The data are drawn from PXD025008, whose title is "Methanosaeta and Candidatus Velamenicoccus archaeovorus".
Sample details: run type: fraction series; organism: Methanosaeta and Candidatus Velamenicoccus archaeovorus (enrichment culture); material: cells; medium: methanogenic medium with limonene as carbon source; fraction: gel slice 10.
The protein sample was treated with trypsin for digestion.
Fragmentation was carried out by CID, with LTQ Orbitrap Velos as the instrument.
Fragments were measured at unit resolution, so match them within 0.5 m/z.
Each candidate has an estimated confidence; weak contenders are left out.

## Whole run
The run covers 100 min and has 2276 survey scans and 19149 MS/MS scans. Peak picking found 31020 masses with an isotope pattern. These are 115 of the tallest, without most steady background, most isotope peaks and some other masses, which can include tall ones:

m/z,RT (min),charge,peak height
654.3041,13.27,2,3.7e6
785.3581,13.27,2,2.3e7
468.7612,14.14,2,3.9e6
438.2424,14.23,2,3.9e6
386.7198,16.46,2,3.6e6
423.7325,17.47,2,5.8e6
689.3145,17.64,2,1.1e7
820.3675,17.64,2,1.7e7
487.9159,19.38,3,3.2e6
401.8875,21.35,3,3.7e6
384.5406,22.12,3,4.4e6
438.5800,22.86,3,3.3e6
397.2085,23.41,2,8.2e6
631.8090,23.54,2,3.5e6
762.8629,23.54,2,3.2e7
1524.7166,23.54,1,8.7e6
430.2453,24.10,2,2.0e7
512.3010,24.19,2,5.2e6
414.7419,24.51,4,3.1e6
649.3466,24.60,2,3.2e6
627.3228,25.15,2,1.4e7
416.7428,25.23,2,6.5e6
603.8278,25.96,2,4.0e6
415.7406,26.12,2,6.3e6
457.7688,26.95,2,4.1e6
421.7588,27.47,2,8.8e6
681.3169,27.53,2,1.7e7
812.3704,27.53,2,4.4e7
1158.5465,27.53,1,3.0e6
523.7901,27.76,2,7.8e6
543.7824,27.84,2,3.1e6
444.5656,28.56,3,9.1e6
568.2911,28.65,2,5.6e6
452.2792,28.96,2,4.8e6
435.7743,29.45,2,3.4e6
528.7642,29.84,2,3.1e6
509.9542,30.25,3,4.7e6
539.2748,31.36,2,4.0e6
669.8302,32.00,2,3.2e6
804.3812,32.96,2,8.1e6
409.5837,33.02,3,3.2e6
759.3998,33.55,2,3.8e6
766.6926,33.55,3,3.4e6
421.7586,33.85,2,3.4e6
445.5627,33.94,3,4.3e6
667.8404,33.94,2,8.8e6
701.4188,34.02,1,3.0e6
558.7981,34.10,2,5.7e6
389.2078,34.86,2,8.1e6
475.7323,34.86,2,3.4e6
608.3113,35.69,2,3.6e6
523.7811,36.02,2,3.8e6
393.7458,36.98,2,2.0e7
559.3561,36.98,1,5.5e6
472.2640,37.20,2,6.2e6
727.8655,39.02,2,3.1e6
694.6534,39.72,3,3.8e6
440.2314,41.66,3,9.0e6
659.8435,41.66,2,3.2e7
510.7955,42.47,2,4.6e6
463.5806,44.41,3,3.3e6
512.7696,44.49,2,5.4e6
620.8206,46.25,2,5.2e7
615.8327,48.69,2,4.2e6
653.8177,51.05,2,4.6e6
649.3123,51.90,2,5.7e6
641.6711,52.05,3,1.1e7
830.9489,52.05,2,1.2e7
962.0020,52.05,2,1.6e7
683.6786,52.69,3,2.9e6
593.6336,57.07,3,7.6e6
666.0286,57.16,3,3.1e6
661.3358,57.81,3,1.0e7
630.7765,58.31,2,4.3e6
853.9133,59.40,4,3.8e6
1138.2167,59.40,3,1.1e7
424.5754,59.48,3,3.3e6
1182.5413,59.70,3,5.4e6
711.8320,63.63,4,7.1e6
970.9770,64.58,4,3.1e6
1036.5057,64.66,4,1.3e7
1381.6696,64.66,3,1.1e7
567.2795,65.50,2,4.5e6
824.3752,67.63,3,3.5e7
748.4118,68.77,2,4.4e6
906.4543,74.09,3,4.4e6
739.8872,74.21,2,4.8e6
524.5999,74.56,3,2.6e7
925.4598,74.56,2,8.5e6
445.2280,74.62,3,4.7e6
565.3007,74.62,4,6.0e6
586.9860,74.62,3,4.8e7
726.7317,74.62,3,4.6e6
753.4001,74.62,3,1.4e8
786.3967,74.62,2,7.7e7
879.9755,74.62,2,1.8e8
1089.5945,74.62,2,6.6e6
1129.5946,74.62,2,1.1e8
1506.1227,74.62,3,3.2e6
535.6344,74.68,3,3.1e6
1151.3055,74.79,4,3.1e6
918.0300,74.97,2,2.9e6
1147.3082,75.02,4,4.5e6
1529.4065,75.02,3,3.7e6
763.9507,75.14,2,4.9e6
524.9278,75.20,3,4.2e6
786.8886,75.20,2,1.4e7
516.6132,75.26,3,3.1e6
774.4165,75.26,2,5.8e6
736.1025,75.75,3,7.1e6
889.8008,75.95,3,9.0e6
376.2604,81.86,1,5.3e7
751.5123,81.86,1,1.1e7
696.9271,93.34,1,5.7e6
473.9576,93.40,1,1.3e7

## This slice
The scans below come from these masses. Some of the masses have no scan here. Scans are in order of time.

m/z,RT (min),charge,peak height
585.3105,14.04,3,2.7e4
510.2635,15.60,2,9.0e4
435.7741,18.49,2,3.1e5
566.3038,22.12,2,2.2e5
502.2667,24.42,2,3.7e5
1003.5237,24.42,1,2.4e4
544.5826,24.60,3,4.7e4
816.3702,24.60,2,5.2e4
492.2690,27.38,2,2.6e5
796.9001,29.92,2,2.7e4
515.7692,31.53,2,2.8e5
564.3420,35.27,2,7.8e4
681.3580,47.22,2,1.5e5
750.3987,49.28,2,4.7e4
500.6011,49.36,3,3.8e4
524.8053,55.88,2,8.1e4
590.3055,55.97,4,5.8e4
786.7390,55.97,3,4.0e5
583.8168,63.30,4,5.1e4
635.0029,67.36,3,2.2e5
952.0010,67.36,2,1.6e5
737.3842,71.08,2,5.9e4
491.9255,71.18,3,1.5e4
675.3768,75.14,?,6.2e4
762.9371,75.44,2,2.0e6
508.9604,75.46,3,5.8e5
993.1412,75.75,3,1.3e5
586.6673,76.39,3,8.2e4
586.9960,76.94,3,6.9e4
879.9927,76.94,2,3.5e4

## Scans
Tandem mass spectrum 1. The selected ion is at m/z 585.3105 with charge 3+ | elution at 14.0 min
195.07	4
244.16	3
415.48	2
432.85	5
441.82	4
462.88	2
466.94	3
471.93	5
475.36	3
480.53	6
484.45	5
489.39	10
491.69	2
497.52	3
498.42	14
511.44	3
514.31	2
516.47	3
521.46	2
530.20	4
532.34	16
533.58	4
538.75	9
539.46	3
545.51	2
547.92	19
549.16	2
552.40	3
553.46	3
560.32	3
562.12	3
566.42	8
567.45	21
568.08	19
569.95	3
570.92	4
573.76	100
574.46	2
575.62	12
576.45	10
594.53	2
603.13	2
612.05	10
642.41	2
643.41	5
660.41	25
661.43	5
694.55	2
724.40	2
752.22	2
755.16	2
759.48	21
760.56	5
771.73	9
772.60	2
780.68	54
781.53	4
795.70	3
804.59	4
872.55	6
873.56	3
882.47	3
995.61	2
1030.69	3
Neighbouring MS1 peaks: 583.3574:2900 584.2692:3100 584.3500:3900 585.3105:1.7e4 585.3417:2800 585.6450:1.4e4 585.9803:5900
Call: GHGDKTQGTLVQGQTVK
Chance of being right: 0.99
Fragment assignments:
195.07	4	b2
244.16	3	none
415.48	2	none
432.85	5	none
441.82	4	b9(2+)
462.88	2	none
466.94	3	none
471.93	5	none
475.36	3	y4
480.53	6	none
484.45	5	none
489.39	10	b10-H2O(2+)
491.69	2	none
497.52	3	none
498.42	14	b10(2+)
511.44	3	none
514.31	2	y5-H2O
516.47	3	none
521.46	2	none
530.20	4	none
532.34	16	y5
533.58	4	none
538.75	9	b11-H2O(2+)
539.46	3	none
545.51	2	none
547.92	19	b11(2+)
549.16	2	none
552.40	3	none
553.46	3	none
560.32	3	none
562.12	3	none
566.42	8	none
567.45	21	none
568.08	19	none
569.95	3	none
570.92	4	none
573.76	100	none
574.46	2	none
575.62	12	none
576.45	10	none
594.53	2	none
603.13	2	none
612.05	10	b12(2+)
642.41	2	none
643.41	5	y6-NH3
660.41	25	y6
661.43	5	y6 13C
694.55	2	y13(2+)
724.40	2	b7
752.22	2	none
755.16	2	none
759.48	21	y7
760.56	5	y7 13C
771.73	9	y15-H2O(2+)
772.60	2	none
780.68	54	y15(2+)
781.53	4	none
795.70	3	none
804.59	4	b16(2+)
872.55	6	y8
873.56	3	y8 13C
882.47	3	b9
995.61	2	b10
1030.69	3	y10

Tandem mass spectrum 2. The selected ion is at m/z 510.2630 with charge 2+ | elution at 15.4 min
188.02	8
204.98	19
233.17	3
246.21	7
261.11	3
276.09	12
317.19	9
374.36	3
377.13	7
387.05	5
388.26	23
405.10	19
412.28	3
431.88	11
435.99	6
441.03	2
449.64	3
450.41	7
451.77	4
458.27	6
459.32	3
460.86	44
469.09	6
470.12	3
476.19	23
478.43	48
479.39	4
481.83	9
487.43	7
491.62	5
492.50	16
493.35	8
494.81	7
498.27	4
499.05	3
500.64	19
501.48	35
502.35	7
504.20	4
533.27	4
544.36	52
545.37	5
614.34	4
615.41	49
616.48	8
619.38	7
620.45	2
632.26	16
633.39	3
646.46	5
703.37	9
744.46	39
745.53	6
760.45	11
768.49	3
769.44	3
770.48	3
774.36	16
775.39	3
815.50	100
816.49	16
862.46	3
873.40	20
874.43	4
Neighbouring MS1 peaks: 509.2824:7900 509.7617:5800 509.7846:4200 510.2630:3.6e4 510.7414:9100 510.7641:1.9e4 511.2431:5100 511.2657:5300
Call: GM[Oxidation]AEAGVAAVK
Chance of being right: 0.99
Fragment assignments:
188.02	8	none
204.98	19	b2
233.17	3	none
246.21	7	y2
261.11	3	none
276.09	12	b3
317.19	9	y3
374.36	3	none
377.13	7	a4
387.05	5	b4-H2O
388.26	23	y4
405.10	19	b4
412.28	3	none
431.88	11	none
435.99	6	none
441.03	2	none
449.64	3	none
450.41	7	none
451.77	4	none
458.27	6	b5-H2O
459.32	3	none
460.86	44	none
469.09	6	none
470.12	3	none
476.19	23	b5
478.43	48	none
479.39	4	none
481.83	9	y10(2+)
487.43	7	none
491.62	5	none
492.50	16	none
493.35	8	none
494.81	7	none
498.27	4	none
499.05	3	none
500.64	19	none
501.48	35	precursor-H2O(2+)
502.35	7	none
504.20	4	none
533.27	4	b6
544.36	52	y6
545.37	5	y6 13C
614.34	4	b7-H2O
615.41	49	y7
616.48	8	y7 13C
619.38	7	none
620.45	2	none
632.26	16	b7
633.39	3	b7 13C
646.46	5	none
703.37	9	b8
744.46	39	y8
745.53	6	y8 13C
760.45	11	none
768.49	3	none
769.44	3	none
770.48	3	none
774.36	16	b9
775.39	3	b9 13C
815.50	100	y9
816.49	16	y9 13C
862.46	3	none
873.40	20	b10
874.43	4	b10 13C

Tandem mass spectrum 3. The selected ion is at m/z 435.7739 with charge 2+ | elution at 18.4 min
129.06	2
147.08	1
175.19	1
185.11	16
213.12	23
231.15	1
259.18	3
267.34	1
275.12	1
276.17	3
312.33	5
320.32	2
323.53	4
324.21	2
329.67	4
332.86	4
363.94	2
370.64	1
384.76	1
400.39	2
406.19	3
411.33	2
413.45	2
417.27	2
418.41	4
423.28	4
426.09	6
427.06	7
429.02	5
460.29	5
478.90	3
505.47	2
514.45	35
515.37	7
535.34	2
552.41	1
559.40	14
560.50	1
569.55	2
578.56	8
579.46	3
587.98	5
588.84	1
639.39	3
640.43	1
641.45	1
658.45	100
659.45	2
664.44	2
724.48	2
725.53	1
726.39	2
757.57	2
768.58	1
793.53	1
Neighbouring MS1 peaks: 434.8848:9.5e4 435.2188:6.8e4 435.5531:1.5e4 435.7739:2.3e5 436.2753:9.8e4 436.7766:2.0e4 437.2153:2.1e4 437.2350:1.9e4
Call: LVVVNAQK
Chance of being right: 0.99
Fragment assignments:
129.06	2	y1-H2O
147.08	1	none
175.19	1	none
185.11	16	a2
213.12	23	b2
231.15	1	none
259.18	3	none
267.34	1	none
275.12	1	none
276.17	3	none
312.33	5	b3
320.32	2	none
323.53	4	none
324.21	2	none
329.67	4	none
332.86	4	none
363.94	2	none
370.64	1	none
384.76	1	none
400.39	2	none
406.19	3	none
411.33	2	b4
413.45	2	none
417.27	2	none
418.41	4	none
423.28	4	none
426.09	6	none
427.06	7	none
429.02	5	none
460.29	5	y4
478.90	3	none
505.47	2	none
514.45	35	none
515.37	7	none
535.34	2	none
552.41	1	none
559.40	14	y5
560.50	1	y5 13C
569.55	2	none
578.56	8	b6-H2O
579.46	3	none
587.98	5	none
588.84	1	none
639.39	3	none
640.43	1	none
641.45	1	none
658.45	100	y6
659.45	2	y6 13C
664.44	2	none
724.48	2	none
725.53	1	none
726.39	2	none
757.57	2	none
768.58	1	none
793.53	1	none

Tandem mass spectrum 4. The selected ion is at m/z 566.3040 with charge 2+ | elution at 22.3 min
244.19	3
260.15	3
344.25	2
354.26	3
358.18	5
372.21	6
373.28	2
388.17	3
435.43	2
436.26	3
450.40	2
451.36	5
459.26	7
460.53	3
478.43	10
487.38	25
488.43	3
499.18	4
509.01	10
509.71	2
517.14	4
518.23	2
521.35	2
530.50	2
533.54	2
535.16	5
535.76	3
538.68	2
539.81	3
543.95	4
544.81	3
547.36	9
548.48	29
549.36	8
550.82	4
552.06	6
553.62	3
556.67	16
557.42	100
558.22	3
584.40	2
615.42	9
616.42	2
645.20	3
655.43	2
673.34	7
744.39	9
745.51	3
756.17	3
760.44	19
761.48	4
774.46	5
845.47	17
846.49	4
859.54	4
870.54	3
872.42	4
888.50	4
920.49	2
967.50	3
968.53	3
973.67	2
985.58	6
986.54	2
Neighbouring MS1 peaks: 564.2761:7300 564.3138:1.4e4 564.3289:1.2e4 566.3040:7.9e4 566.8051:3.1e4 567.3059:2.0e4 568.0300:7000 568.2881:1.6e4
Call: LEDRTEQLK
Chance of being right: 0.75
Fragment assignments:
244.19	3	none
260.15	3	y2
344.25	2	none
354.26	3	none
358.18	5	b3
372.21	6	none
373.28	2	none
388.17	3	none
435.43	2	none
436.26	3	none
450.40	2	none
451.36	5	none
459.26	7	none
460.53	3	none
478.43	10	none
487.38	25	none
488.43	3	none
499.18	4	none
509.01	10	none
509.71	2	none
517.14	4	none
518.23	2	none
521.35	2	none
530.50	2	none
533.54	2	none
535.16	5	none
535.76	3	none
538.68	2	none
539.81	3	none
543.95	4	none
544.81	3	none
547.36	9	none
548.48	29	none
549.36	8	none
550.82	4	none
552.06	6	none
553.62	3	none
556.67	16	none
557.42	100	precursor-H2O(2+)
558.22	3	none
584.40	2	none
615.42	9	b5
616.42	2	b5 13C
645.20	3	none
655.43	2	none
673.34	7	none
744.39	9	b6
745.51	3	b6 13C
756.17	3	none
760.44	19	none
761.48	4	none
774.46	5	y6
845.47	17	none
846.49	4	none
859.54	4	none
870.54	3	none
872.42	4	b7
888.50	4	none
920.49	2	none
967.50	3	b8-H2O
968.53	3	b8-NH3
973.67	2	none
985.58	6	b8
986.54	2	b8 13C

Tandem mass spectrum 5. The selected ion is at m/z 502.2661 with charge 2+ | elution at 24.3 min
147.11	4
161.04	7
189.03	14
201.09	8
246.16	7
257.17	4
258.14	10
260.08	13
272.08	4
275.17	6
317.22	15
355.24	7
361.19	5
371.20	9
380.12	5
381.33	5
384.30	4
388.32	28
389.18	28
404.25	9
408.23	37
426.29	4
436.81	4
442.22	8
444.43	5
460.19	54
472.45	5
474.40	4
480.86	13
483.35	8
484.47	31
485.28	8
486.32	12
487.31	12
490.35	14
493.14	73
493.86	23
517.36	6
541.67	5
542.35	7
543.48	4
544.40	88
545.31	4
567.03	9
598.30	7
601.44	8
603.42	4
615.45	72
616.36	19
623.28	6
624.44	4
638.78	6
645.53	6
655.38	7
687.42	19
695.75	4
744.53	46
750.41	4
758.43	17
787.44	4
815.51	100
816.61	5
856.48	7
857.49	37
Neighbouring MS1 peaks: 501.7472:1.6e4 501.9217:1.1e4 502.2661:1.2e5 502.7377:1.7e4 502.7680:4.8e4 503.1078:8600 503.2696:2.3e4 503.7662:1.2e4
Compared with scan 2, the neutral mass is about 15.99 Da lighter. Recurring here: that scan's y2, y3, y4, y6, y7, y8 and y9. Shifted by that mass: that scan's b2 to 189.03, b3 to 260.08, b4 to 389.18, b5 to 460.19, b6 to 517.36.
Call: GMAEAGVAAVK
Chance of being right: 0.99
Fragment assignments:
147.11	4	y1
161.04	7	a2
189.03	14	b2
201.09	8	none
246.16	7	y2
257.17	4	none
258.14	10	none
260.08	13	b3
272.08	4	none
275.17	6	none
317.22	15	y3
355.24	7	none
361.19	5	a4
371.20	9	b4-H2O
380.12	5	none
381.33	5	none
384.30	4	none
388.32	28	y4
389.18	28	b4
404.25	9	none
408.23	37	y9(2+)
426.29	4	none
436.81	4	none
442.22	8	b5-H2O
444.43	5	none
460.19	54	b5
472.45	5	none
474.40	4	none
480.86	13	none
483.35	8	none
484.47	31	none
485.28	8	none
486.32	12	none
487.31	12	y5
490.35	14	none
493.14	73	precursor-H2O(2+)
493.86	23	none
517.36	6	b6
541.67	5	none
542.35	7	none
543.48	4	none
544.40	88	y6
545.31	4	y6 13C
567.03	9	none
598.30	7	b7-H2O
601.44	8	none
603.42	4	none
615.45	72	y7
616.36	19	b7
623.28	6	none
624.44	4	none
638.78	6	none
645.53	6	none
655.38	7	none
687.42	19	b8
695.75	4	none
744.53	46	y8
750.41	4	none
758.43	17	b9
787.44	4	none
815.51	100	y9
816.61	5	y9 13C
856.48	7	none
857.49	37	b10

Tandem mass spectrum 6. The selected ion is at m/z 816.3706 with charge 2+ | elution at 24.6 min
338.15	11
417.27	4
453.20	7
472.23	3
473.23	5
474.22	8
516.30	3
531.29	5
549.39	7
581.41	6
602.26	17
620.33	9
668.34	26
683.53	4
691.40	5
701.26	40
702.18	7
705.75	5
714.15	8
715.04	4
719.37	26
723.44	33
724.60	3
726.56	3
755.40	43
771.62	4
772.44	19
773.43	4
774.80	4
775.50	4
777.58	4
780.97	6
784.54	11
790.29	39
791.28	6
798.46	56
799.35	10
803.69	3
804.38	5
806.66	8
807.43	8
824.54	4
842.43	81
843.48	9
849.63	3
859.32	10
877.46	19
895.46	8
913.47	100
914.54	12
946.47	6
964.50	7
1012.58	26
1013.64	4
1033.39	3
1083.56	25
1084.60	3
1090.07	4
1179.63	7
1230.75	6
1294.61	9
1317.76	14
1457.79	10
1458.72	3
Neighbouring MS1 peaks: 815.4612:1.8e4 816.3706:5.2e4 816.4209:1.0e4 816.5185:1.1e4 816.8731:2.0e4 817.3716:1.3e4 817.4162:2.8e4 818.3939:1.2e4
Call: SVQSM[Oxidation]AVASSSQDYR
Chance of being right: 0.99
Fragment assignments:
338.15	11	y2
417.27	4	none
453.20	7	y3
472.23	3	none
473.23	5	none
474.22	8	none
516.30	3	none
531.29	5	b5-H2O
549.39	7	b5
581.41	6	y4
602.26	17	b6-H2O
620.33	9	b6
668.34	26	y5
683.53	4	none
691.40	5	a7
701.26	40	none
702.18	7	none
705.75	5	none
714.15	8	none
715.04	4	none
719.37	26	b7
723.44	33	y13(2+)
724.60	3	none
726.56	3	none
755.40	43	y6
771.62	4	none
772.44	19	b8-H2O
773.43	4	none
774.80	4	none
775.50	4	none
777.58	4	none
780.97	6	none
784.54	11	none
790.29	39	b8
791.28	6	b8 13C
798.46	56	none
799.35	10	none
803.69	3	none
804.38	5	none
806.66	8	none
807.43	8	none
824.54	4	y7-H2O
842.43	81	y7
843.48	9	y7 13C
849.63	3	none
859.32	10	b9-H2O
877.46	19	b9
895.46	8	y8-H2O
913.47	100	y8
914.54	12	y8 13C
946.47	6	b10-H2O
964.50	7	b10
1012.58	26	y9
1013.64	4	y9 13C
1033.39	3	none
1083.56	25	y10
1084.60	3	y10 13C
1090.07	4	none
1179.63	7	b12
1230.75	6	none
1294.61	9	b13
1317.76	14	y12
1457.79	10	b14
1458.72	3	b14 13C

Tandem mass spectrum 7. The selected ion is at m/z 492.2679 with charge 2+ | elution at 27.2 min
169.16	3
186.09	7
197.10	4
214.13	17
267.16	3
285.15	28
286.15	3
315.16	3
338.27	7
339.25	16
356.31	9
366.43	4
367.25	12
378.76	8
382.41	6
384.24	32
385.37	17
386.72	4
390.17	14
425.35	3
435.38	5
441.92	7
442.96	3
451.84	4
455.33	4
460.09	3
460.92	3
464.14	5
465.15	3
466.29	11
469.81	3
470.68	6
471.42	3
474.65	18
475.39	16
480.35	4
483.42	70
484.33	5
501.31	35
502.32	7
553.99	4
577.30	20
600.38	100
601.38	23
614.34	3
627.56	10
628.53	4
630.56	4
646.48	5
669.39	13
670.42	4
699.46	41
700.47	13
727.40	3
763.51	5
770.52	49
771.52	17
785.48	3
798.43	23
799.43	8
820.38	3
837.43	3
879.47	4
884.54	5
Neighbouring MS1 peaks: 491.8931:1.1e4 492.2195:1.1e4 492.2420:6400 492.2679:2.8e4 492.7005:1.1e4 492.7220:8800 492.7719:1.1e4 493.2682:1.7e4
Call: VNAVVYYR
Chance of being right: 0.99
Fragment assignments:
169.16	3	none
186.09	7	a2
197.10	4	b2-NH3
214.13	17	b2
267.16	3	b3-H2O
285.15	28	b3
286.15	3	none
315.16	3	none
338.27	7	y2
339.25	16	none
356.31	9	a4
366.43	4	none
367.25	12	b4-NH3
378.76	8	none
382.41	6	none
384.24	32	b4
385.37	17	none
386.72	4	none
390.17	14	none
425.35	3	none
435.38	5	none
441.92	7	none
442.96	3	none
451.84	4	none
455.33	4	a5
460.09	3	none
460.92	3	none
464.14	5	none
465.15	3	none
466.29	11	b5-NH3
469.81	3	none
470.68	6	none
471.42	3	none
474.65	18	none
475.39	16	none
480.35	4	none
483.42	70	none
484.33	5	none
501.31	35	y3
502.32	7	y3 13C
553.99	4	none
577.30	20	none
600.38	100	y4
601.38	23	y4 13C
614.34	3	none
627.56	10	none
628.53	4	none
630.56	4	none
646.48	5	b6
669.39	13	none
670.42	4	none
699.46	41	y5
700.47	13	y5 13C
727.40	3	none
763.51	5	none
770.52	49	y6
771.52	17	y6 13C
785.48	3	none
798.43	23	none
799.43	8	none
820.38	3	none
837.43	3	none
879.47	4	none
884.54	5	y7

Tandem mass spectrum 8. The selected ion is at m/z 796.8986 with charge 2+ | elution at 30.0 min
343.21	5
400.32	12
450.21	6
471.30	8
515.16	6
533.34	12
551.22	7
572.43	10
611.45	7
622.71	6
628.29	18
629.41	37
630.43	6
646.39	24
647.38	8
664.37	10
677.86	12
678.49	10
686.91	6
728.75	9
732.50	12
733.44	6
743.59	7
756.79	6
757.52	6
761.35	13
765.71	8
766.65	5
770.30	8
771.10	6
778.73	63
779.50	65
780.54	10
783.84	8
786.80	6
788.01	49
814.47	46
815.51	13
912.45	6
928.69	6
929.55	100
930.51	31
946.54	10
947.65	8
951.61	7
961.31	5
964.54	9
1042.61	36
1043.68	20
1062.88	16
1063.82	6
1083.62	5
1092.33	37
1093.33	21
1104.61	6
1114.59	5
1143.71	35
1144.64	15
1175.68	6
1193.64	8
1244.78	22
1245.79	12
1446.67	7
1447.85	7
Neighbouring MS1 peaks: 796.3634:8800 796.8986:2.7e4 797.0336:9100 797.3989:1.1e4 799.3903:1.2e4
Call: GYGATTIDGQGTAGPVK
Chance of being right: 0.99
Fragment assignments:
343.21	5	y3
400.32	12	y4
450.21	6	b5
471.30	8	y5
515.16	6	none
533.34	12	b6-H2O
551.22	7	b6
572.43	10	y6
611.45	7	y7-H2O
622.71	6	none
628.29	18	none
629.41	37	y7
630.43	6	y7 13C
646.39	24	b7-H2O
647.38	8	b7-H2O 13C
664.37	10	b7
677.86	12	none
678.49	10	none
686.91	6	y15(2+)
728.75	9	none
732.50	12	none
733.44	6	none
743.59	7	none
756.79	6	none
757.52	6	y8
761.35	13	b8-H2O
765.71	8	none
766.65	5	none
770.30	8	none
771.10	6	none
778.73	63	none
779.50	65	b8
780.54	10	b8 13C
783.84	8	none
786.80	6	none
788.01	49	precursor-H2O(2+)
814.47	46	y9
815.51	13	y9 13C
912.45	6	y10-NH3
928.69	6	none
929.55	100	y10
930.51	31	y10 13C
946.54	10	b10-H2O
947.65	8	none
951.61	7	none
961.31	5	none
964.54	9	b10
1042.61	36	y11
1043.68	20	y11 13C
1062.88	16	none
1063.82	6	none
1083.62	5	none
1092.33	37	none
1093.33	21	none
1104.61	6	b12-H2O
1114.59	5	none
1143.71	35	y12
1144.64	15	y12 13C
1175.68	6	b13-H2O
1193.64	8	b13
1244.78	22	y13
1245.79	12	y13 13C
1446.67	7	b16
1447.85	7	b16 13C

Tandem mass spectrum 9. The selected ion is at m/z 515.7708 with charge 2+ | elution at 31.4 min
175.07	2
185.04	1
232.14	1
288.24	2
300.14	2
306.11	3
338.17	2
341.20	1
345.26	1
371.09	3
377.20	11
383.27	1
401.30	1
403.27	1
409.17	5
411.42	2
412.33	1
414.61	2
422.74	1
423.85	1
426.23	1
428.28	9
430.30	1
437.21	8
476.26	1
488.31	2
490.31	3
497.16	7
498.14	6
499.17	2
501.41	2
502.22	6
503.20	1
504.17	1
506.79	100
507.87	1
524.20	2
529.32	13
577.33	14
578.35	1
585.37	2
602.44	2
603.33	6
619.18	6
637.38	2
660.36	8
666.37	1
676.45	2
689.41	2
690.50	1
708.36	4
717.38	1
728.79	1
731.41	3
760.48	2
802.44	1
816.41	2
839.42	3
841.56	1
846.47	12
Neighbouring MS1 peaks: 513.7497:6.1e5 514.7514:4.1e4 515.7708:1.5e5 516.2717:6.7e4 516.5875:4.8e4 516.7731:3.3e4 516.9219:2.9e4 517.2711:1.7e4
Call: AIDAMTPVGR
Chance of being right: 0.99
Fragment assignments:
175.07	2	none
185.04	1	none
232.14	1	none
288.24	2	none
300.14	2	b3
306.11	3	none
338.17	2	none
341.20	1	none
345.26	1	none
371.09	3	b4
377.20	11	none
383.27	1	none
401.30	1	none
403.27	1	none
409.17	5	none
411.42	2	none
412.33	1	none
414.61	2	none
422.74	1	none
423.85	1	none
426.23	1	none
428.28	9	y4
430.30	1	none
437.21	8	none
476.26	1	none
488.31	2	none
490.31	3	none
497.16	7	none
498.14	6	none
499.17	2	none
501.41	2	none
502.22	6	b5
503.20	1	b5 13C
504.17	1	none
506.79	100	precursor-H2O(2+)
507.87	1	none
524.20	2	none
529.32	13	y5
577.33	14	none
578.35	1	none
585.37	2	none
602.44	2	none
603.33	6	b6
619.18	6	none
637.38	2	none
660.36	8	y6
666.37	1	none
676.45	2	none
689.41	2	none
690.50	1	none
708.36	4	none
717.38	1	none
728.79	1	none
731.41	3	y7
760.48	2	none
802.44	1	none
816.41	2	none
839.42	3	b9-NH3
841.56	1	none
846.47	12	y8

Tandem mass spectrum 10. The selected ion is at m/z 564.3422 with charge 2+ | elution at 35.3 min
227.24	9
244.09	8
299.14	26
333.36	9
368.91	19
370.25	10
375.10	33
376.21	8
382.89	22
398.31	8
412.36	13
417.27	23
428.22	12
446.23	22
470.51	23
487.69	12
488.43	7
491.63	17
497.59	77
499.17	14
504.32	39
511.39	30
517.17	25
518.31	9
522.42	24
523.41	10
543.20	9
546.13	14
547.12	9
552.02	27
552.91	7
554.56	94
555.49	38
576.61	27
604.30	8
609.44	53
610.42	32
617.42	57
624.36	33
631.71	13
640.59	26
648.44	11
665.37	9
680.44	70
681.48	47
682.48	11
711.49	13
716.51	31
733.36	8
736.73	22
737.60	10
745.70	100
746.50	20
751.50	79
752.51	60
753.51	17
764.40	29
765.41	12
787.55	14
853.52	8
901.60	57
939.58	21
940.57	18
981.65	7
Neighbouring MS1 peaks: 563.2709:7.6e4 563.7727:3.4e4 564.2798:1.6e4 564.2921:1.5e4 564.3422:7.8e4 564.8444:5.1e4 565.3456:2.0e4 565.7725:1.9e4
Call: IINAVLSAAQK
Chance of being right: 0.99
Fragment assignments:
227.24	9	b2
244.09	8	none
299.14	26	none
333.36	9	none
368.91	19	none
370.25	10	none
375.10	33	none
376.21	8	none
382.89	22	none
398.31	8	none
412.36	13	b4
417.27	23	y4
428.22	12	none
446.23	22	none
470.51	23	none
487.69	12	none
488.43	7	none
491.63	17	none
497.59	77	none
499.17	14	none
504.32	39	y5
511.39	30	b5
517.17	25	none
518.31	9	none
522.42	24	none
523.41	10	none
543.20	9	none
546.13	14	none
547.12	9	none
552.02	27	none
552.91	7	none
554.56	94	none
555.49	38	none
576.61	27	none
604.30	8	none
609.44	53	none
610.42	32	none
617.42	57	y6
624.36	33	b6
631.71	13	none
640.59	26	none
648.44	11	none
665.37	9	none
680.44	70	none
681.48	47	none
682.48	11	none
711.49	13	b7
716.51	31	y7
733.36	8	none
736.73	22	none
737.60	10	none
745.70	100	none
746.50	20	none
751.50	79	none
752.51	60	none
753.51	17	none
764.40	29	none
765.41	12	none
787.55	14	y8
853.52	8	b9
901.60	57	y9
939.58	21	none
940.57	18	none
981.65	7	b10

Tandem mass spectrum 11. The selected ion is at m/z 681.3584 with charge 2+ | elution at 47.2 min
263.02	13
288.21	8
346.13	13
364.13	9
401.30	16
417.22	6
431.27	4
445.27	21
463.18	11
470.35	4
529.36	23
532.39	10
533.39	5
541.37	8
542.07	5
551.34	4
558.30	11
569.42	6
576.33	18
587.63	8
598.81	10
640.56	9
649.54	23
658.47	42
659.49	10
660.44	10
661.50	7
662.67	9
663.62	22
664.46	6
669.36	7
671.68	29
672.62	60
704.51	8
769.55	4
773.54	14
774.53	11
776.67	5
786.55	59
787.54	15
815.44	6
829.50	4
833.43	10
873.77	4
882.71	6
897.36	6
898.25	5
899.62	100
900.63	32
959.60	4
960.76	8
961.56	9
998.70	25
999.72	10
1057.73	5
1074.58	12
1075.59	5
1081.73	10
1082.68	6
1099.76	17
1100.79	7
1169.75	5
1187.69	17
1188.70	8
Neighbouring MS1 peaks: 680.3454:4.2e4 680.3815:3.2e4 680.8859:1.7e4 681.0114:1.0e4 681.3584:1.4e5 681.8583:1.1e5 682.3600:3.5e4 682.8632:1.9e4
Call: M[Oxidation]DTVLQEQLLR
Chance of being right: 0.99
Fragment assignments:
263.02	13	b2
288.21	8	y2
346.13	13	b3-H2O
364.13	9	b3
401.30	16	y3
417.22	6	none
431.27	4	none
445.27	21	b4-H2O
463.18	11	b4
470.35	4	none
529.36	23	y4
532.39	10	none
533.39	5	none
541.37	8	none
542.07	5	none
551.34	4	none
558.30	11	b5-H2O
569.42	6	none
576.33	18	b5
587.63	8	none
598.81	10	none
640.56	9	none
649.54	23	none
658.47	42	y5
659.49	10	y5 13C
660.44	10	none
661.50	7	none
662.67	9	none
663.62	22	none
664.46	6	none
669.36	7	none
671.68	29	none
672.62	60	precursor-H2O(2+)
704.51	8	b6
769.55	4	y6-NH3
773.54	14	none
774.53	11	none
776.67	5	none
786.55	59	y6
787.54	15	y6 13C
815.44	6	b7-H2O
829.50	4	none
833.43	10	b7
873.77	4	none
882.71	6	none
897.36	6	none
898.25	5	none
899.62	100	y7
900.63	32	y7 13C
959.60	4	none
960.76	8	none
961.56	9	b8
998.70	25	y8
999.72	10	y8 13C
1057.73	5	none
1074.58	12	b9
1075.59	5	b9 13C
1081.73	10	y9-H2O
1082.68	6	none
1099.76	17	y9
1100.79	7	y9 13C
1169.75	5	b10-H2O
1187.69	17	b10
1188.70	8	b10 13C

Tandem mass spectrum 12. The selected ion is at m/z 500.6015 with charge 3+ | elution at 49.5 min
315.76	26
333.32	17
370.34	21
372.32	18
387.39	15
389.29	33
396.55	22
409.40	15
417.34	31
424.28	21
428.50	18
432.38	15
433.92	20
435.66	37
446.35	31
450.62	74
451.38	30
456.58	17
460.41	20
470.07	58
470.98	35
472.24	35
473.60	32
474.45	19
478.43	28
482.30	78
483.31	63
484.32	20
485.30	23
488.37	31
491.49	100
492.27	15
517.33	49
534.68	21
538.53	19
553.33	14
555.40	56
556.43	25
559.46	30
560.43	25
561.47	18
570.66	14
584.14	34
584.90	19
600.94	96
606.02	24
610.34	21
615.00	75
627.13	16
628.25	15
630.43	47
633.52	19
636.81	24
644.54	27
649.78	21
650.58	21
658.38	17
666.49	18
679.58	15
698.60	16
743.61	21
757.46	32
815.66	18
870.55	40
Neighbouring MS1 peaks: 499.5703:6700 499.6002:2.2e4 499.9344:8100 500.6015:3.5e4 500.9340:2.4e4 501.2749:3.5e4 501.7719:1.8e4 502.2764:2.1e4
Call: AAEPGMTVIIQVDR
Chance of being right: 0.99
Fragment assignments:
315.76	26	none
333.32	17	none
370.34	21	none
372.32	18	y6(2+) or y3-NH3
387.39	15	none
389.29	33	y3
396.55	22	none
409.40	15	none
417.34	31	none
424.28	21	none
428.50	18	none
432.38	15	none
433.92	20	none
435.66	37	b9(2+)
446.35	31	none
450.62	74	none
451.38	30	none
456.58	17	none
460.41	20	none
470.07	58	none
470.98	35	none
472.24	35	y8(2+)
473.60	32	none
474.45	19	none
478.43	28	none
482.30	78	none
483.31	63	none
484.32	20	none
485.30	23	none
488.37	31	none
491.49	100	none
492.27	15	none
517.33	49	y4
534.68	21	none
538.53	19	none
553.33	14	none
555.40	56	none
556.43	25	none
559.46	30	none
560.43	25	none
561.47	18	none
570.66	14	none
584.14	34	none
584.90	19	none
600.94	96	none
606.02	24	b12(2+) or y11-H2O(2+)
610.34	21	none
615.00	75	y11(2+)
627.13	16	none
628.25	15	none
630.43	47	y5
633.52	19	none
636.81	24	none
644.54	27	none
649.78	21	none
650.58	21	none
658.38	17	b7
666.49	18	none
679.58	15	y12(2+)
698.60	16	none
743.61	21	y6
757.46	32	b8
815.66	18	none
870.55	40	b9

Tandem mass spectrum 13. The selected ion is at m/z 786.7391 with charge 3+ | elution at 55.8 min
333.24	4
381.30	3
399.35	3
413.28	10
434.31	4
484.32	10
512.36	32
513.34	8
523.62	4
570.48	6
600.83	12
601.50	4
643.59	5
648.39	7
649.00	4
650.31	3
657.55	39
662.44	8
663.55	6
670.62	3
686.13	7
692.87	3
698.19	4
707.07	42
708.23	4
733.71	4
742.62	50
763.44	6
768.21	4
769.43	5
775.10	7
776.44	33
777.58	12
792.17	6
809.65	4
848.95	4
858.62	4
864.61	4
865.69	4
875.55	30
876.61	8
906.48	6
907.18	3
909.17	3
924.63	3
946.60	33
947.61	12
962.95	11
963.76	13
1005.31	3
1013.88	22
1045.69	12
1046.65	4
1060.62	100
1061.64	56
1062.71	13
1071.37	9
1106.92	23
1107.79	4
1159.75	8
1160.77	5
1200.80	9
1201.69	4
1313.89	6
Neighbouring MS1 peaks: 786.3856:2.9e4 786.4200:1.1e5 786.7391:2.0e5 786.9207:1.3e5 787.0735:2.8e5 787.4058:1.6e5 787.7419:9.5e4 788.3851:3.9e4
Call: AAIEENTKDIDIVAVNDLTDAK
Chance of being right: 0.99
Fragment assignments:
333.24	4	y3
381.30	3	none
399.35	3	none
413.28	10	none
434.31	4	y4
484.32	10	none
512.36	32	none
513.34	8	none
523.62	4	none
570.48	6	none
600.83	12	b11(2+)
601.50	4	none
643.59	5	none
648.39	7	none
649.00	4	none
650.31	3	none
657.55	39	b12(2+)
662.44	8	y6
663.55	6	none
670.62	3	none
686.13	7	none
692.87	3	none
698.19	4	none
707.07	42	b13(2+)
708.23	4	none
733.71	4	none
742.62	50	b14(2+)
763.44	6	none
768.21	4	none
769.43	5	none
775.10	7	none
776.44	33	y7
777.58	12	y7 13C
792.17	6	b15(2+)
809.65	4	none
848.95	4	b16(2+)
858.62	4	none
864.61	4	none
865.69	4	none
875.55	30	y8
876.61	8	y8 13C
906.48	6	b17(2+)
907.18	3	none
909.17	3	none
924.63	3	none
946.60	33	y9
947.61	12	y9 13C
962.95	11	b18(2+)
963.76	13	none
1005.31	3	none
1013.88	22	b19(2+)
1045.69	12	y10
1046.65	4	y10 13C
1060.62	100	none
1061.64	56	none
1062.71	13	none
1071.37	9	b20(2+)
1106.92	23	b21(2+)
1107.79	4	none
1159.75	8	none
1160.77	5	none
1200.80	9	b11
1201.69	4	b11 13C
1313.89	6	b12

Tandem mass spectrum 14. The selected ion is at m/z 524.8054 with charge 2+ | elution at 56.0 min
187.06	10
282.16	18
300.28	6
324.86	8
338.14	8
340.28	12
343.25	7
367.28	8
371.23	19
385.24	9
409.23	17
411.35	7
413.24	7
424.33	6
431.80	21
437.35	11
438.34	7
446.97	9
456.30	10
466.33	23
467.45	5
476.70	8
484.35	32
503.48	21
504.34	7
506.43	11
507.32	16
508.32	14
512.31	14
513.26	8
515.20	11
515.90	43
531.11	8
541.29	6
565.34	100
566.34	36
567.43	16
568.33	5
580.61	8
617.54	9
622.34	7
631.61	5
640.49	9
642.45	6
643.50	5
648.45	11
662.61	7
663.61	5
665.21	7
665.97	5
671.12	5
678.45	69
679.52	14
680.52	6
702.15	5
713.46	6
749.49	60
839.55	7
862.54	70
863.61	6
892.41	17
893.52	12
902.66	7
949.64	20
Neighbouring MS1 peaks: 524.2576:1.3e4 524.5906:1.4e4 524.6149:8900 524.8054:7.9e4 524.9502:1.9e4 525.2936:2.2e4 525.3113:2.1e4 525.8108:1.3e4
Call: VSLALGVFDK
Chance of being right: 0.99
Fragment assignments:
187.06	10	b2
282.16	18	b3-H2O
300.28	6	b3
324.86	8	none
338.14	8	none
340.28	12	none
343.25	7	a4
367.28	8	none
371.23	19	b4
385.24	9	none
409.23	17	y3
411.35	7	none
413.24	7	none
424.33	6	none
431.80	21	y8(2+)
437.35	11	none
438.34	7	none
446.97	9	none
456.30	10	none
466.33	23	b5-H2O
467.45	5	b5-H2O 13C
476.70	8	none
484.35	32	b5
503.48	21	none
504.34	7	none
506.43	11	none
507.32	16	none
508.32	14	y4
512.31	14	none
513.26	8	none
515.20	11	none
515.90	43	precursor-H2O(2+)
531.11	8	none
541.29	6	b6
565.34	100	y5
566.34	36	y5 13C
567.43	16	none
568.33	5	none
580.61	8	none
617.54	9	none
622.34	7	b7-H2O
631.61	5	none
640.49	9	b7
642.45	6	none
643.50	5	none
648.45	11	none
662.61	7	none
663.61	5	none
665.21	7	none
665.97	5	none
671.12	5	none
678.45	69	y6
679.52	14	y6 13C
680.52	6	none
702.15	5	none
713.46	6	none
749.49	60	y7
839.55	7	none
862.54	70	y8
863.61	6	y8 13C
892.41	17	none
893.52	12	none
902.66	7	b9
949.64	20	y9

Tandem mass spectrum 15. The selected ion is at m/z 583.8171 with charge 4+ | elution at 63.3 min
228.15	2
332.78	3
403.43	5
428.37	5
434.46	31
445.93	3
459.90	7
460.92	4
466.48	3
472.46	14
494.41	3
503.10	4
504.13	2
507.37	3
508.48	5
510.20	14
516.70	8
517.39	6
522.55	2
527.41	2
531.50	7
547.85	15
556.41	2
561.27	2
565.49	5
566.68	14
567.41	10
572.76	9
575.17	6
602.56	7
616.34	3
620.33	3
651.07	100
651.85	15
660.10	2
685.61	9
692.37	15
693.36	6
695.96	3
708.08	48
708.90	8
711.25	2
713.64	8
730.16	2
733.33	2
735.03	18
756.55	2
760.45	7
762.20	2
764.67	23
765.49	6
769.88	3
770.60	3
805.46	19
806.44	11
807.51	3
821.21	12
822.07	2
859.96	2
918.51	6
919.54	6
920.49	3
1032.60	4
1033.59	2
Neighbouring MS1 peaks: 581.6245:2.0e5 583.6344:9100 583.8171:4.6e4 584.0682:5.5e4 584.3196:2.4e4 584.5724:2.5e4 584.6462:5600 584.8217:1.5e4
Call: GKFDMIIINPAAYTHTSIAIR
Chance of being right: 0.99
Fragment assignments:
228.15	2	none
332.78	3	none
403.43	5	none
428.37	5	none
434.46	31	y12(3+)
445.93	3	none
459.90	7	none
460.92	4	none
466.48	3	none
472.46	14	y4 or y13(3+)
494.41	3	none
503.10	4	none
504.13	2	none
507.37	3	none
508.48	5	none
510.20	14	y14(3+)
516.70	8	none
517.39	6	none
522.55	2	none
527.41	2	none
531.50	7	none
547.85	15	y15(3+)
556.41	2	none
561.27	2	b5-H2O
565.49	5	b10(2+)
566.68	14	y10(2+)
567.41	10	none
572.76	9	none
575.17	6	none
602.56	7	y11(2+)
616.34	3	none
620.33	3	none
651.07	100	y12(2+)
651.85	15	none
660.10	2	none
685.61	9	none
692.37	15	b6
693.36	6	b6 13C
695.96	3	none
708.08	48	y13(2+)
708.90	8	none
711.25	2	none
713.64	8	none
730.16	2	none
733.33	2	none
735.03	18	none
756.55	2	none
760.45	7	none
762.20	2	none
764.67	23	y14(2+)
765.49	6	none
769.88	3	none
770.60	3	none
805.46	19	b7
806.44	11	b7 13C
807.51	3	none
821.21	12	y15(2+)
822.07	2	none
859.96	2	none
918.51	6	b8
919.54	6	none
920.49	3	none
1032.60	4	b9
1033.59	2	b9 13C

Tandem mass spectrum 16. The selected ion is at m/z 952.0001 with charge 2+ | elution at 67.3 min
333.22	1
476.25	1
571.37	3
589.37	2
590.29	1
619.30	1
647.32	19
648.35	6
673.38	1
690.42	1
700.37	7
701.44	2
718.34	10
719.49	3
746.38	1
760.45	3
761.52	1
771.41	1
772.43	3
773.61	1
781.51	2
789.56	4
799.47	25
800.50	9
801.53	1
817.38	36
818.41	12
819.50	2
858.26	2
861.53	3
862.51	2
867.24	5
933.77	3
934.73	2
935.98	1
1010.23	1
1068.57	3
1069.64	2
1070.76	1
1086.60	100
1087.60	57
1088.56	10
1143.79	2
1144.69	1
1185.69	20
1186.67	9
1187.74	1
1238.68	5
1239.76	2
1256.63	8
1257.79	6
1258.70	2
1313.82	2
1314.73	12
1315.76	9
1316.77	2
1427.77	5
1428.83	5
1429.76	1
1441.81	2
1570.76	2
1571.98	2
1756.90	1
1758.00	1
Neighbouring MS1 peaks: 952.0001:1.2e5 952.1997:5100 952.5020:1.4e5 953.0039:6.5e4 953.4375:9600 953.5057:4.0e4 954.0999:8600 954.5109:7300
Call: VATGFLEVPQTIGQEWK
Chance of being right: 0.99
Fragment assignments:
333.22	1	y2
476.25	1	none
571.37	3	b6-H2O
589.37	2	b6
590.29	1	none
619.30	1	none
647.32	19	y5
648.35	6	y5 13C
673.38	1	none
690.42	1	none
700.37	7	b7-H2O
701.44	2	b7-H2O 13C
718.34	10	b7
719.49	3	b7 13C
746.38	1	none
760.45	3	y6
761.52	1	y6 13C
771.41	1	none
772.43	3	none
773.61	1	none
781.51	2	none
789.56	4	a8
799.47	25	b8-H2O
800.50	9	b8-H2O 13C
801.53	1	none
817.38	36	b8
818.41	12	b8 13C
819.50	2	none
858.26	2	none
861.53	3	y7
862.51	2	y7 13C
867.24	5	y15(2+)
933.77	3	none
934.73	2	none
935.98	1	none
1010.23	1	none
1068.57	3	y9-H2O
1069.64	2	none
1070.76	1	none
1086.60	100	y9
1087.60	57	y9 13C
1088.56	10	none
1143.79	2	none
1144.69	1	none
1185.69	20	y10
1186.67	9	y10 13C
1187.74	1	none
1238.68	5	b12-H2O
1239.76	2	none
1256.63	8	b12
1257.79	6	b12 13C
1258.70	2	none
1313.82	2	none
1314.73	12	y11
1315.76	9	y11 13C
1316.77	2	none
1427.77	5	y12
1428.83	5	y12 13C
1429.76	1	none
1441.81	2	b14
1570.76	2	none
1571.98	2	none
1756.90	1	b16
1758.00	1	b16 13C

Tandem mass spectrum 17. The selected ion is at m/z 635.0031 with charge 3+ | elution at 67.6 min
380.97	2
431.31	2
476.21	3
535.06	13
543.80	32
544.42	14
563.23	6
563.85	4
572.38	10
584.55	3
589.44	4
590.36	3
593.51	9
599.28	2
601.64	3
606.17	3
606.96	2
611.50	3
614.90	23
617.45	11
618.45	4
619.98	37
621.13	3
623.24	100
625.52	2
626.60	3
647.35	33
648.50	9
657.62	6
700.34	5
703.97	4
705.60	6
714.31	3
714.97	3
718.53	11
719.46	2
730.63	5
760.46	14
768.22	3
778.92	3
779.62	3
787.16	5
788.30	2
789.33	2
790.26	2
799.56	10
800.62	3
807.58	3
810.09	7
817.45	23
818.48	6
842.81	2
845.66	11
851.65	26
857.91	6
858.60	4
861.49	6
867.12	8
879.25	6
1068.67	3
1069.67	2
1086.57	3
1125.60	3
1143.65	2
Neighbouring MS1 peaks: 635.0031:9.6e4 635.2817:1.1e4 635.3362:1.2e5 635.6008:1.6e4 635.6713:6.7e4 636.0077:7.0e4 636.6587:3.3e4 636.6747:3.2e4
The same neutral mass as scan 16, at another charge and at about the same time. The peaks in common include that scan's b6, b7, b8, y5, y6, y7, y9 and y15(2+).
Call: VATGFLEVPQTIGQEWK
Chance of being right: 0.99
Fragment assignments:
380.97	2	none
431.31	2	none
476.21	3	b5
535.06	13	y9-H2O(2+)
543.80	32	y9(2+)
544.42	14	none
563.23	6	none
563.85	4	none
572.38	10	b11(2+) or y4-H2O
584.55	3	none
589.44	4	b6
590.36	3	none
593.51	9	y10(2+)
599.28	2	none
601.64	3	none
606.17	3	none
606.96	2	none
611.50	3	none
614.90	23	none
617.45	11	none
618.45	4	none
619.98	37	b12-H2O(2+)
621.13	3	none
623.24	100	none
625.52	2	none
626.60	3	none
647.35	33	y5
648.50	9	y5 13C
657.62	6	none
700.34	5	none
703.97	4	none
705.60	6	none
714.31	3	none
714.97	3	none
718.53	11	b7
719.46	2	b7 13C
730.63	5	none
760.46	14	y6
768.22	3	none
778.92	3	none
779.62	3	none
787.16	5	none
788.30	2	none
789.33	2	none
790.26	2	none
799.56	10	b8-H2O
800.62	3	b8-H2O 13C
807.58	3	none
810.09	7	none
817.45	23	b8
818.48	6	b8 13C
842.81	2	none
845.66	11	none
851.65	26	none
857.91	6	none
858.60	4	none
861.49	6	y7
867.12	8	y15(2+)
879.25	6	none
1068.67	3	none
1069.67	2	none
1086.57	3	y9
1125.60	3	b11-H2O
1143.65	2	b11

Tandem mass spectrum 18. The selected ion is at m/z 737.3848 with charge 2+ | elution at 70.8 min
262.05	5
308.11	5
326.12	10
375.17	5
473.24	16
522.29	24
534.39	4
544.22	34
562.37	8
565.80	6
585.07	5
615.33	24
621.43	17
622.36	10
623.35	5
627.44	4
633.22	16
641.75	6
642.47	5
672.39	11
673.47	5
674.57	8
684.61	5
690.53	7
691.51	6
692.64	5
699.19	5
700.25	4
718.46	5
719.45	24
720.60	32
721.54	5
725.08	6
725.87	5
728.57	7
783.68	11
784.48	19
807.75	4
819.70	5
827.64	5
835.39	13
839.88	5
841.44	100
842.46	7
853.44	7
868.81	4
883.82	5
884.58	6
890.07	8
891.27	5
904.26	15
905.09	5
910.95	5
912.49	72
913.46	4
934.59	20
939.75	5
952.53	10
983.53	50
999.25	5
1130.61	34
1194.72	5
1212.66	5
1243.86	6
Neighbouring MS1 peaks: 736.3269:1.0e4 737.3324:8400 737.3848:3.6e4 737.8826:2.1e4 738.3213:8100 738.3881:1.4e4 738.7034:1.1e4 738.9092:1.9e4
Call: ETIFAAGYVFLDK
Chance of being right: 0.99
Fragment assignments:
262.05	5	y2
308.11	5	none
326.12	10	b3-H2O
375.17	5	y3
473.24	16	b4-H2O
522.29	24	y4
534.39	4	a5
544.22	34	b5-H2O
562.37	8	b5
565.80	6	y10(2+)
585.07	5	none
615.33	24	b6-H2O
621.43	17	y5
622.36	10	none
623.35	5	none
627.44	4	none
633.22	16	b6
641.75	6	none
642.47	5	none
672.39	11	b7-H2O
673.47	5	b7-H2O 13C
674.57	8	none
684.61	5	none
690.53	7	none
691.51	6	none
692.64	5	none
699.19	5	none
700.25	4	none
718.46	5	none
719.45	24	none
720.60	32	none
721.54	5	none
725.08	6	none
725.87	5	none
728.57	7	precursor-H2O(2+)
783.68	11	none
784.48	19	y6
807.75	4	none
819.70	5	none
827.64	5	none
835.39	13	b8-H2O
839.88	5	none
841.44	100	y7
842.46	7	y7 13C
853.44	7	b8
868.81	4	none
883.82	5	none
884.58	6	none
890.07	8	none
891.27	5	none
904.26	15	none
905.09	5	none
910.95	5	none
912.49	72	y8
913.46	4	y8 13C
934.59	20	b9-H2O
939.75	5	none
952.53	10	b9
983.53	50	y9
999.25	5	none
1130.61	34	y10
1194.72	5	b11-H2O
1212.66	5	b11
1243.86	6	none

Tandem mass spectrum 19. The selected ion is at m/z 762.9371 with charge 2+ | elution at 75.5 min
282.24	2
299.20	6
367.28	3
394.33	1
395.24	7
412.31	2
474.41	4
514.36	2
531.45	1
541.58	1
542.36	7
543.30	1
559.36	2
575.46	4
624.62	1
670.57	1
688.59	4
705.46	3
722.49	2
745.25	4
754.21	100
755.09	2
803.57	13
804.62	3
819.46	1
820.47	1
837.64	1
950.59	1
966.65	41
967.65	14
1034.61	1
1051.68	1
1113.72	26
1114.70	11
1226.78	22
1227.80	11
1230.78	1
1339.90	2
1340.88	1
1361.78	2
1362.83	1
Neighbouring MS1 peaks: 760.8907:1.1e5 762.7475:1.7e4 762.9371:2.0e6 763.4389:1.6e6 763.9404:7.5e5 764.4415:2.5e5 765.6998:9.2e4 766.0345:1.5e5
Call: QGILFYDITTLLK
Chance of being right: 0.99
Fragment assignments:
282.24	2	b3-NH3
299.20	6	b3
367.28	3	none
394.33	1	b4-H2O
395.24	7	b4-NH3
412.31	2	b4
474.41	4	y4
514.36	2	none
531.45	1	none
541.58	1	none
542.36	7	b5-NH3
543.30	1	b5-NH3 13C
559.36	2	b5
575.46	4	y5
624.62	1	none
670.57	1	none
688.59	4	y6
705.46	3	b6-NH3
722.49	2	b6
745.25	4	none
754.21	100	precursor-H2O(2+)
755.09	2	none
803.57	13	y7
804.62	3	y7 13C
819.46	1	b7-H2O
820.47	1	b7-NH3
837.64	1	none
950.59	1	b8
966.65	41	y8
967.65	14	y8 13C
1034.61	1	b9-NH3
1051.68	1	none
1113.72	26	y9
1114.70	11	y9 13C
1226.78	22	y10
1227.80	11	y10 13C
1230.78	1	none
1339.90	2	none
1340.88	1	none
1361.78	2	none
1362.83	1	none

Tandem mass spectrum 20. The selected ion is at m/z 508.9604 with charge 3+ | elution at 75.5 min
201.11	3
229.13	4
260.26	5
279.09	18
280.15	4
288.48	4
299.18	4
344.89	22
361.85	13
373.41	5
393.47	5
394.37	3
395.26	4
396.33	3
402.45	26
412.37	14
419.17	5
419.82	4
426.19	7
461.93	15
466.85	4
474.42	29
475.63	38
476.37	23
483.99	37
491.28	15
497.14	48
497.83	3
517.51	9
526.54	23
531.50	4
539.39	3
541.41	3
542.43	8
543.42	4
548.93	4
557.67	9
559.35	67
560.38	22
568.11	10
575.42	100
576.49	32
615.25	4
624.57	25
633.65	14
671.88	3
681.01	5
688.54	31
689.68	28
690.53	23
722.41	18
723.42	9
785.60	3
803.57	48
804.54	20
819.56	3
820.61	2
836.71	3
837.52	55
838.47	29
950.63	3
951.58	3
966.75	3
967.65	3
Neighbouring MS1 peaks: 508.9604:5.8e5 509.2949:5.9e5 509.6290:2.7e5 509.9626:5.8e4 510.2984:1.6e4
The same neutral mass as scan 19, in a different charge state and at about the same time. Recurring here: scan 19's b5, b6, b8, y4, y5, y6, y7 and y8.
Call: QGILFYDITTLLK
Chance of being right: 0.99
Fragment assignments:
201.11	3	none
229.13	4	none
260.26	5	y2
279.09	18	none
280.15	4	none
288.48	4	none
299.18	4	b3
344.89	22	y6(2+)
361.85	13	b6(2+)
373.41	5	y3
393.47	5	none
394.37	3	none
395.26	4	b4-NH3
396.33	3	none
402.45	26	y7(2+)
412.37	14	b4
419.17	5	none
419.82	4	none
426.19	7	none
461.93	15	none
466.85	4	b8-H2O(2+)
474.42	29	y4
475.63	38	b8(2+)
476.37	23	none
483.99	37	y8(2+)
491.28	15	none
497.14	48	none
497.83	3	none
517.51	9	b9-H2O(2+)
526.54	23	b9(2+)
531.50	4	none
539.39	3	none
541.41	3	b5-H2O
542.43	8	b5-NH3
543.42	4	b5-NH3 13C
548.93	4	none
557.67	9	y9(2+)
559.35	67	b5
560.38	22	b5 13C
568.11	10	b10-H2O(2+)
575.42	100	y5
576.49	32	y5 13C
615.25	4	none
624.57	25	b11-H2O(2+)
633.65	14	b11(2+)
671.88	3	none
681.01	5	b12-H2O(2+)
688.54	31	y6
689.68	28	none
690.53	23	none
722.41	18	b6
723.42	9	b6 13C
785.60	3	none
803.57	48	y7
804.54	20	y7 13C
819.56	3	none
820.61	2	none
836.71	3	none
837.52	55	b7
838.47	29	b7 13C
950.63	3	b8
951.58	3	none
966.75	3	y8
967.65	3	none

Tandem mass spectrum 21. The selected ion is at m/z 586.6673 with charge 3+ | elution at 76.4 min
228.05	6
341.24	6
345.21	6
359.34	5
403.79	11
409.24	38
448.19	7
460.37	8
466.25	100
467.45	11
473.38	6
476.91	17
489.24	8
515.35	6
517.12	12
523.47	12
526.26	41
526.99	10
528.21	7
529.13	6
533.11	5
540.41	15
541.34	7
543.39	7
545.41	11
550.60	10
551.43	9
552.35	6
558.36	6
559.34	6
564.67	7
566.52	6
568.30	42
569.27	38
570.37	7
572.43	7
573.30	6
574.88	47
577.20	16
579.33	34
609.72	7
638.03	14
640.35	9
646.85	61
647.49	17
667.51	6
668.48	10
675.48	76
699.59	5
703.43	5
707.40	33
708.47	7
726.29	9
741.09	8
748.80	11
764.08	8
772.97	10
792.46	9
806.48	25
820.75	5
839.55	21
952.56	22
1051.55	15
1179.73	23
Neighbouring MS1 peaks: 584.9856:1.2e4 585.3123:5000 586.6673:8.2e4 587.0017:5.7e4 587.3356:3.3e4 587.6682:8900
Call: VNGGLVGEILVQLGFSR
Chance of being right: 0.99
Fragment assignments:
228.05	6	none
341.24	6	none
345.21	6	none
359.34	5	none
403.79	11	y7(2+)
409.24	38	y3
448.19	7	y4-H2O
460.37	8	y8(2+)
466.25	100	y4
467.45	11	y4 13C
473.38	6	none
476.91	17	b10(2+)
489.24	8	none
515.35	6	none
517.12	12	y9(2+)
523.47	12	none
526.26	41	b11(2+)
526.99	10	none
528.21	7	none
529.13	6	none
533.11	5	none
540.41	15	b6
541.34	7	b6 13C
543.39	7	none
545.41	11	none
550.60	10	none
551.43	9	none
552.35	6	none
558.36	6	none
559.34	6	none
564.67	7	none
566.52	6	none
568.30	42	none
569.27	38	none
570.37	7	none
572.43	7	y10-H2O(2+)
573.30	6	none
574.88	47	none
577.20	16	none
579.33	34	y5
609.72	7	none
638.03	14	b13-H2O(2+)
640.35	9	none
646.85	61	b13(2+)
647.49	17	none
667.51	6	none
668.48	10	none
675.48	76	b14(2+)
699.59	5	none
703.43	5	none
707.40	33	y6
708.47	7	none
726.29	9	b8
741.09	8	none
748.80	11	b15(2+)
764.08	8	y15-H2O(2+)
772.97	10	y15(2+)
792.46	9	b16(2+)
806.48	25	y7
820.75	5	none
839.55	21	b9
952.56	22	b10
1051.55	15	b11
1179.73	23	b12

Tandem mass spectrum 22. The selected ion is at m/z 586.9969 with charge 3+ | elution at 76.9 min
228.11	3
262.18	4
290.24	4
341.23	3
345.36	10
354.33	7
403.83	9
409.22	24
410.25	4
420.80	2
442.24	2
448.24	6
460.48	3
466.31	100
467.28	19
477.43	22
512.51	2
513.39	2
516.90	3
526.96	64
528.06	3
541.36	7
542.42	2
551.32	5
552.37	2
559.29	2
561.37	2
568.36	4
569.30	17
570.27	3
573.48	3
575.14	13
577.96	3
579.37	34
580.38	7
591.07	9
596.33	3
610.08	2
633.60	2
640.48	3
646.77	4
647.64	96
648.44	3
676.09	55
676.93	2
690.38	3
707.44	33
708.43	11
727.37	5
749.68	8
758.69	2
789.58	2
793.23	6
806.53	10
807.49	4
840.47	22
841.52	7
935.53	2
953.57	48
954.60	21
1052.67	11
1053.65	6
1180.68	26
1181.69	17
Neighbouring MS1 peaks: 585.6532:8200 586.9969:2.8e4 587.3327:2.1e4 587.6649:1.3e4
Relative to scan 21, the neutral mass is about 0.99 Da heavier. Shared peaks include scan 21's y3, y4, y5, y6, y7, y7(2+), y8(2+) and y9(2+).
Call: VN[Deamidated]GGLVGEILVQLGFSR
Chance of being right: 0.95
Fragment assignments:
228.11	3	none
262.18	4	y2
290.24	4	y5(2+)
341.23	3	none
345.36	10	none
354.33	7	y6(2+)
403.83	9	y7(2+)
409.22	24	y3
410.25	4	y3 13C
420.80	2	b9(2+)
442.24	2	b5
448.24	6	y4-H2O
460.48	3	y8(2+)
466.31	100	y4
467.28	19	y4 13C
477.43	22	b10(2+)
512.51	2	none
513.39	2	none
516.90	3	y9(2+)
526.96	64	b11(2+)
528.06	3	none
541.36	7	b6
542.42	2	b6 13C
551.32	5	none
552.37	2	none
559.29	2	none
561.37	2	y5-H2O
568.36	4	none
569.30	17	none
570.27	3	none
573.48	3	none
575.14	13	none
577.96	3	none
579.37	34	y5
580.38	7	none
591.07	9	b12(2+)
596.33	3	none
610.08	2	none
633.60	2	none
640.48	3	none
646.77	4	none
647.64	96	b13(2+)
648.44	3	none
676.09	55	b14(2+)
676.93	2	none
690.38	3	y6-NH3
707.44	33	y6
708.43	11	y6 13C
727.37	5	b8
749.68	8	b15(2+)
758.69	2	none
789.58	2	none
793.23	6	b16(2+)
806.53	10	y7
807.49	4	y7 13C
840.47	22	b9
841.52	7	b9 13C
935.53	2	b10-H2O
953.57	48	b10
954.60	21	b10 13C
1052.67	11	b11
1053.65	6	b11 13C
1180.68	26	b12
1181.69	17	b12 13C

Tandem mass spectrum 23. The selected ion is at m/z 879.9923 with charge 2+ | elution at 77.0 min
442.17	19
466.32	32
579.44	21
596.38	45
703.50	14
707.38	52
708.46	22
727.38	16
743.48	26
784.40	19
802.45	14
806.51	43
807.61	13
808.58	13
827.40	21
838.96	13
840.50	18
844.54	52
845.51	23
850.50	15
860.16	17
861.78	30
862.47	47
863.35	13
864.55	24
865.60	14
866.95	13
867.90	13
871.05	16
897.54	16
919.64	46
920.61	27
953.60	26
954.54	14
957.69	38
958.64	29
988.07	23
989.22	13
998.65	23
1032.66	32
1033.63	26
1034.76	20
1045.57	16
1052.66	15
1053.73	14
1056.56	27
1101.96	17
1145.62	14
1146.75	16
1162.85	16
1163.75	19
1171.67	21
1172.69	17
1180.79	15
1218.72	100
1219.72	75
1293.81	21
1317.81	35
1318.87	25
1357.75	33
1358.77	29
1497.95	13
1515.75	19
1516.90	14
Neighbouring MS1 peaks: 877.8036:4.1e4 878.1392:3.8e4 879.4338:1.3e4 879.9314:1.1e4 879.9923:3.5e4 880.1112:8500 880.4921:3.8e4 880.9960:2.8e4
The same neutral mass as scan 22, at another charge and at about the same time. The peaks in common include scan 22's b9, b10, b11, b12, y4, y5, y6 and y7.
Call: VN[Deamidated]GGLVGEILVQLGFSR
Chance of being right: 0.90
Fragment assignments:
442.17	19	b5
466.32	32	y4
579.44	21	y5
596.38	45	none
703.50	14	none
707.38	52	y6
708.46	22	y6 13C
727.38	16	b8
743.48	26	none
784.40	19	none
802.45	14	none
806.51	43	y7
807.61	13	y7 13C
808.58	13	none
827.40	21	none
838.96	13	none
840.50	18	b9
844.54	52	none
845.51	23	none
850.50	15	none
860.16	17	none
861.78	30	none
862.47	47	none
863.35	13	none
864.55	24	none
865.60	14	none
866.95	13	none
867.90	13	none
871.05	16	precursor-H2O(2+)
897.54	16	none
919.64	46	y8
920.61	27	y8 13C
953.60	26	b10
954.54	14	b10 13C
957.69	38	none
958.64	29	none
988.07	23	none
989.22	13	none
998.65	23	none
1032.66	32	y9
1033.63	26	y9 13C
1034.76	20	none
1045.57	16	none
1052.66	15	b11
1053.73	14	none
1056.56	27	none
1101.96	17	none
1145.62	14	none
1146.75	16	none
1162.85	16	none
1163.75	19	b12-NH3
1171.67	21	none
1172.69	17	none
1180.79	15	b12
1218.72	100	y11
1219.72	75	y11 13C
1293.81	21	b13
1317.81	35	y12
1318.87	25	y12 13C
1357.75	33	none
1358.77	29	none
1497.95	13	b15
1515.75	19	none
1516.90	14	none

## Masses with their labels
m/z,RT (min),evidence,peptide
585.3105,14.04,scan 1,GHGDKTQGTLVQGQTVK
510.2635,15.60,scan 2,GM[Oxidation]AEAGVAAVK
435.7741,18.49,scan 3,LVVVNAQK
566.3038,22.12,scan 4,LEDRTEQLK (uncertain)
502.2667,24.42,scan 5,GMAEAGVAAVK
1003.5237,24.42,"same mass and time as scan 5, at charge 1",GMAEAGVAAVK
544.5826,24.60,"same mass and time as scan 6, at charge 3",SVQSM[Oxidation]AVASSSQDYR
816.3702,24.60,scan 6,SVQSM[Oxidation]AVASSSQDYR
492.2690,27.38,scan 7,VNAVVYYR
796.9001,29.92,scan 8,GYGATTIDGQGTAGPVK
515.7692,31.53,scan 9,AIDAMTPVGR
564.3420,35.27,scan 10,IINAVLSAAQK
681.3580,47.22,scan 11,M[Oxidation]DTVLQEQLLR
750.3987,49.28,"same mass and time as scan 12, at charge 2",AAEPGMTVIIQVDR
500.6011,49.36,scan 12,AAEPGMTVIIQVDR
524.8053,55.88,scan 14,VSLALGVFDK
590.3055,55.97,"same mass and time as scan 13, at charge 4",AAIEENTKDIDIVAVNDLTDAK
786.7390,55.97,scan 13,AAIEENTKDIDIVAVNDLTDAK
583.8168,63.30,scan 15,GKFDMIIINPAAYTHTSIAIR
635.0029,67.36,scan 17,VATGFLEVPQTIGQEWK
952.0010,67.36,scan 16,VATGFLEVPQTIGQEWK
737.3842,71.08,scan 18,ETIFAAGYVFLDK
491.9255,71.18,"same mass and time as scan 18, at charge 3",ETIFAAGYVFLDK
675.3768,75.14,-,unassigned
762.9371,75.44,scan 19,QGILFYDITTLLK
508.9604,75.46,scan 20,QGILFYDITTLLK
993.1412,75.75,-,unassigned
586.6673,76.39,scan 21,VNGGLVGEILVQLGFSR
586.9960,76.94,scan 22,VN[Deamidated]GGLVGEILVQLGFSR
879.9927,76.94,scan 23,VN[Deamidated]GGLVGEILVQLGFSR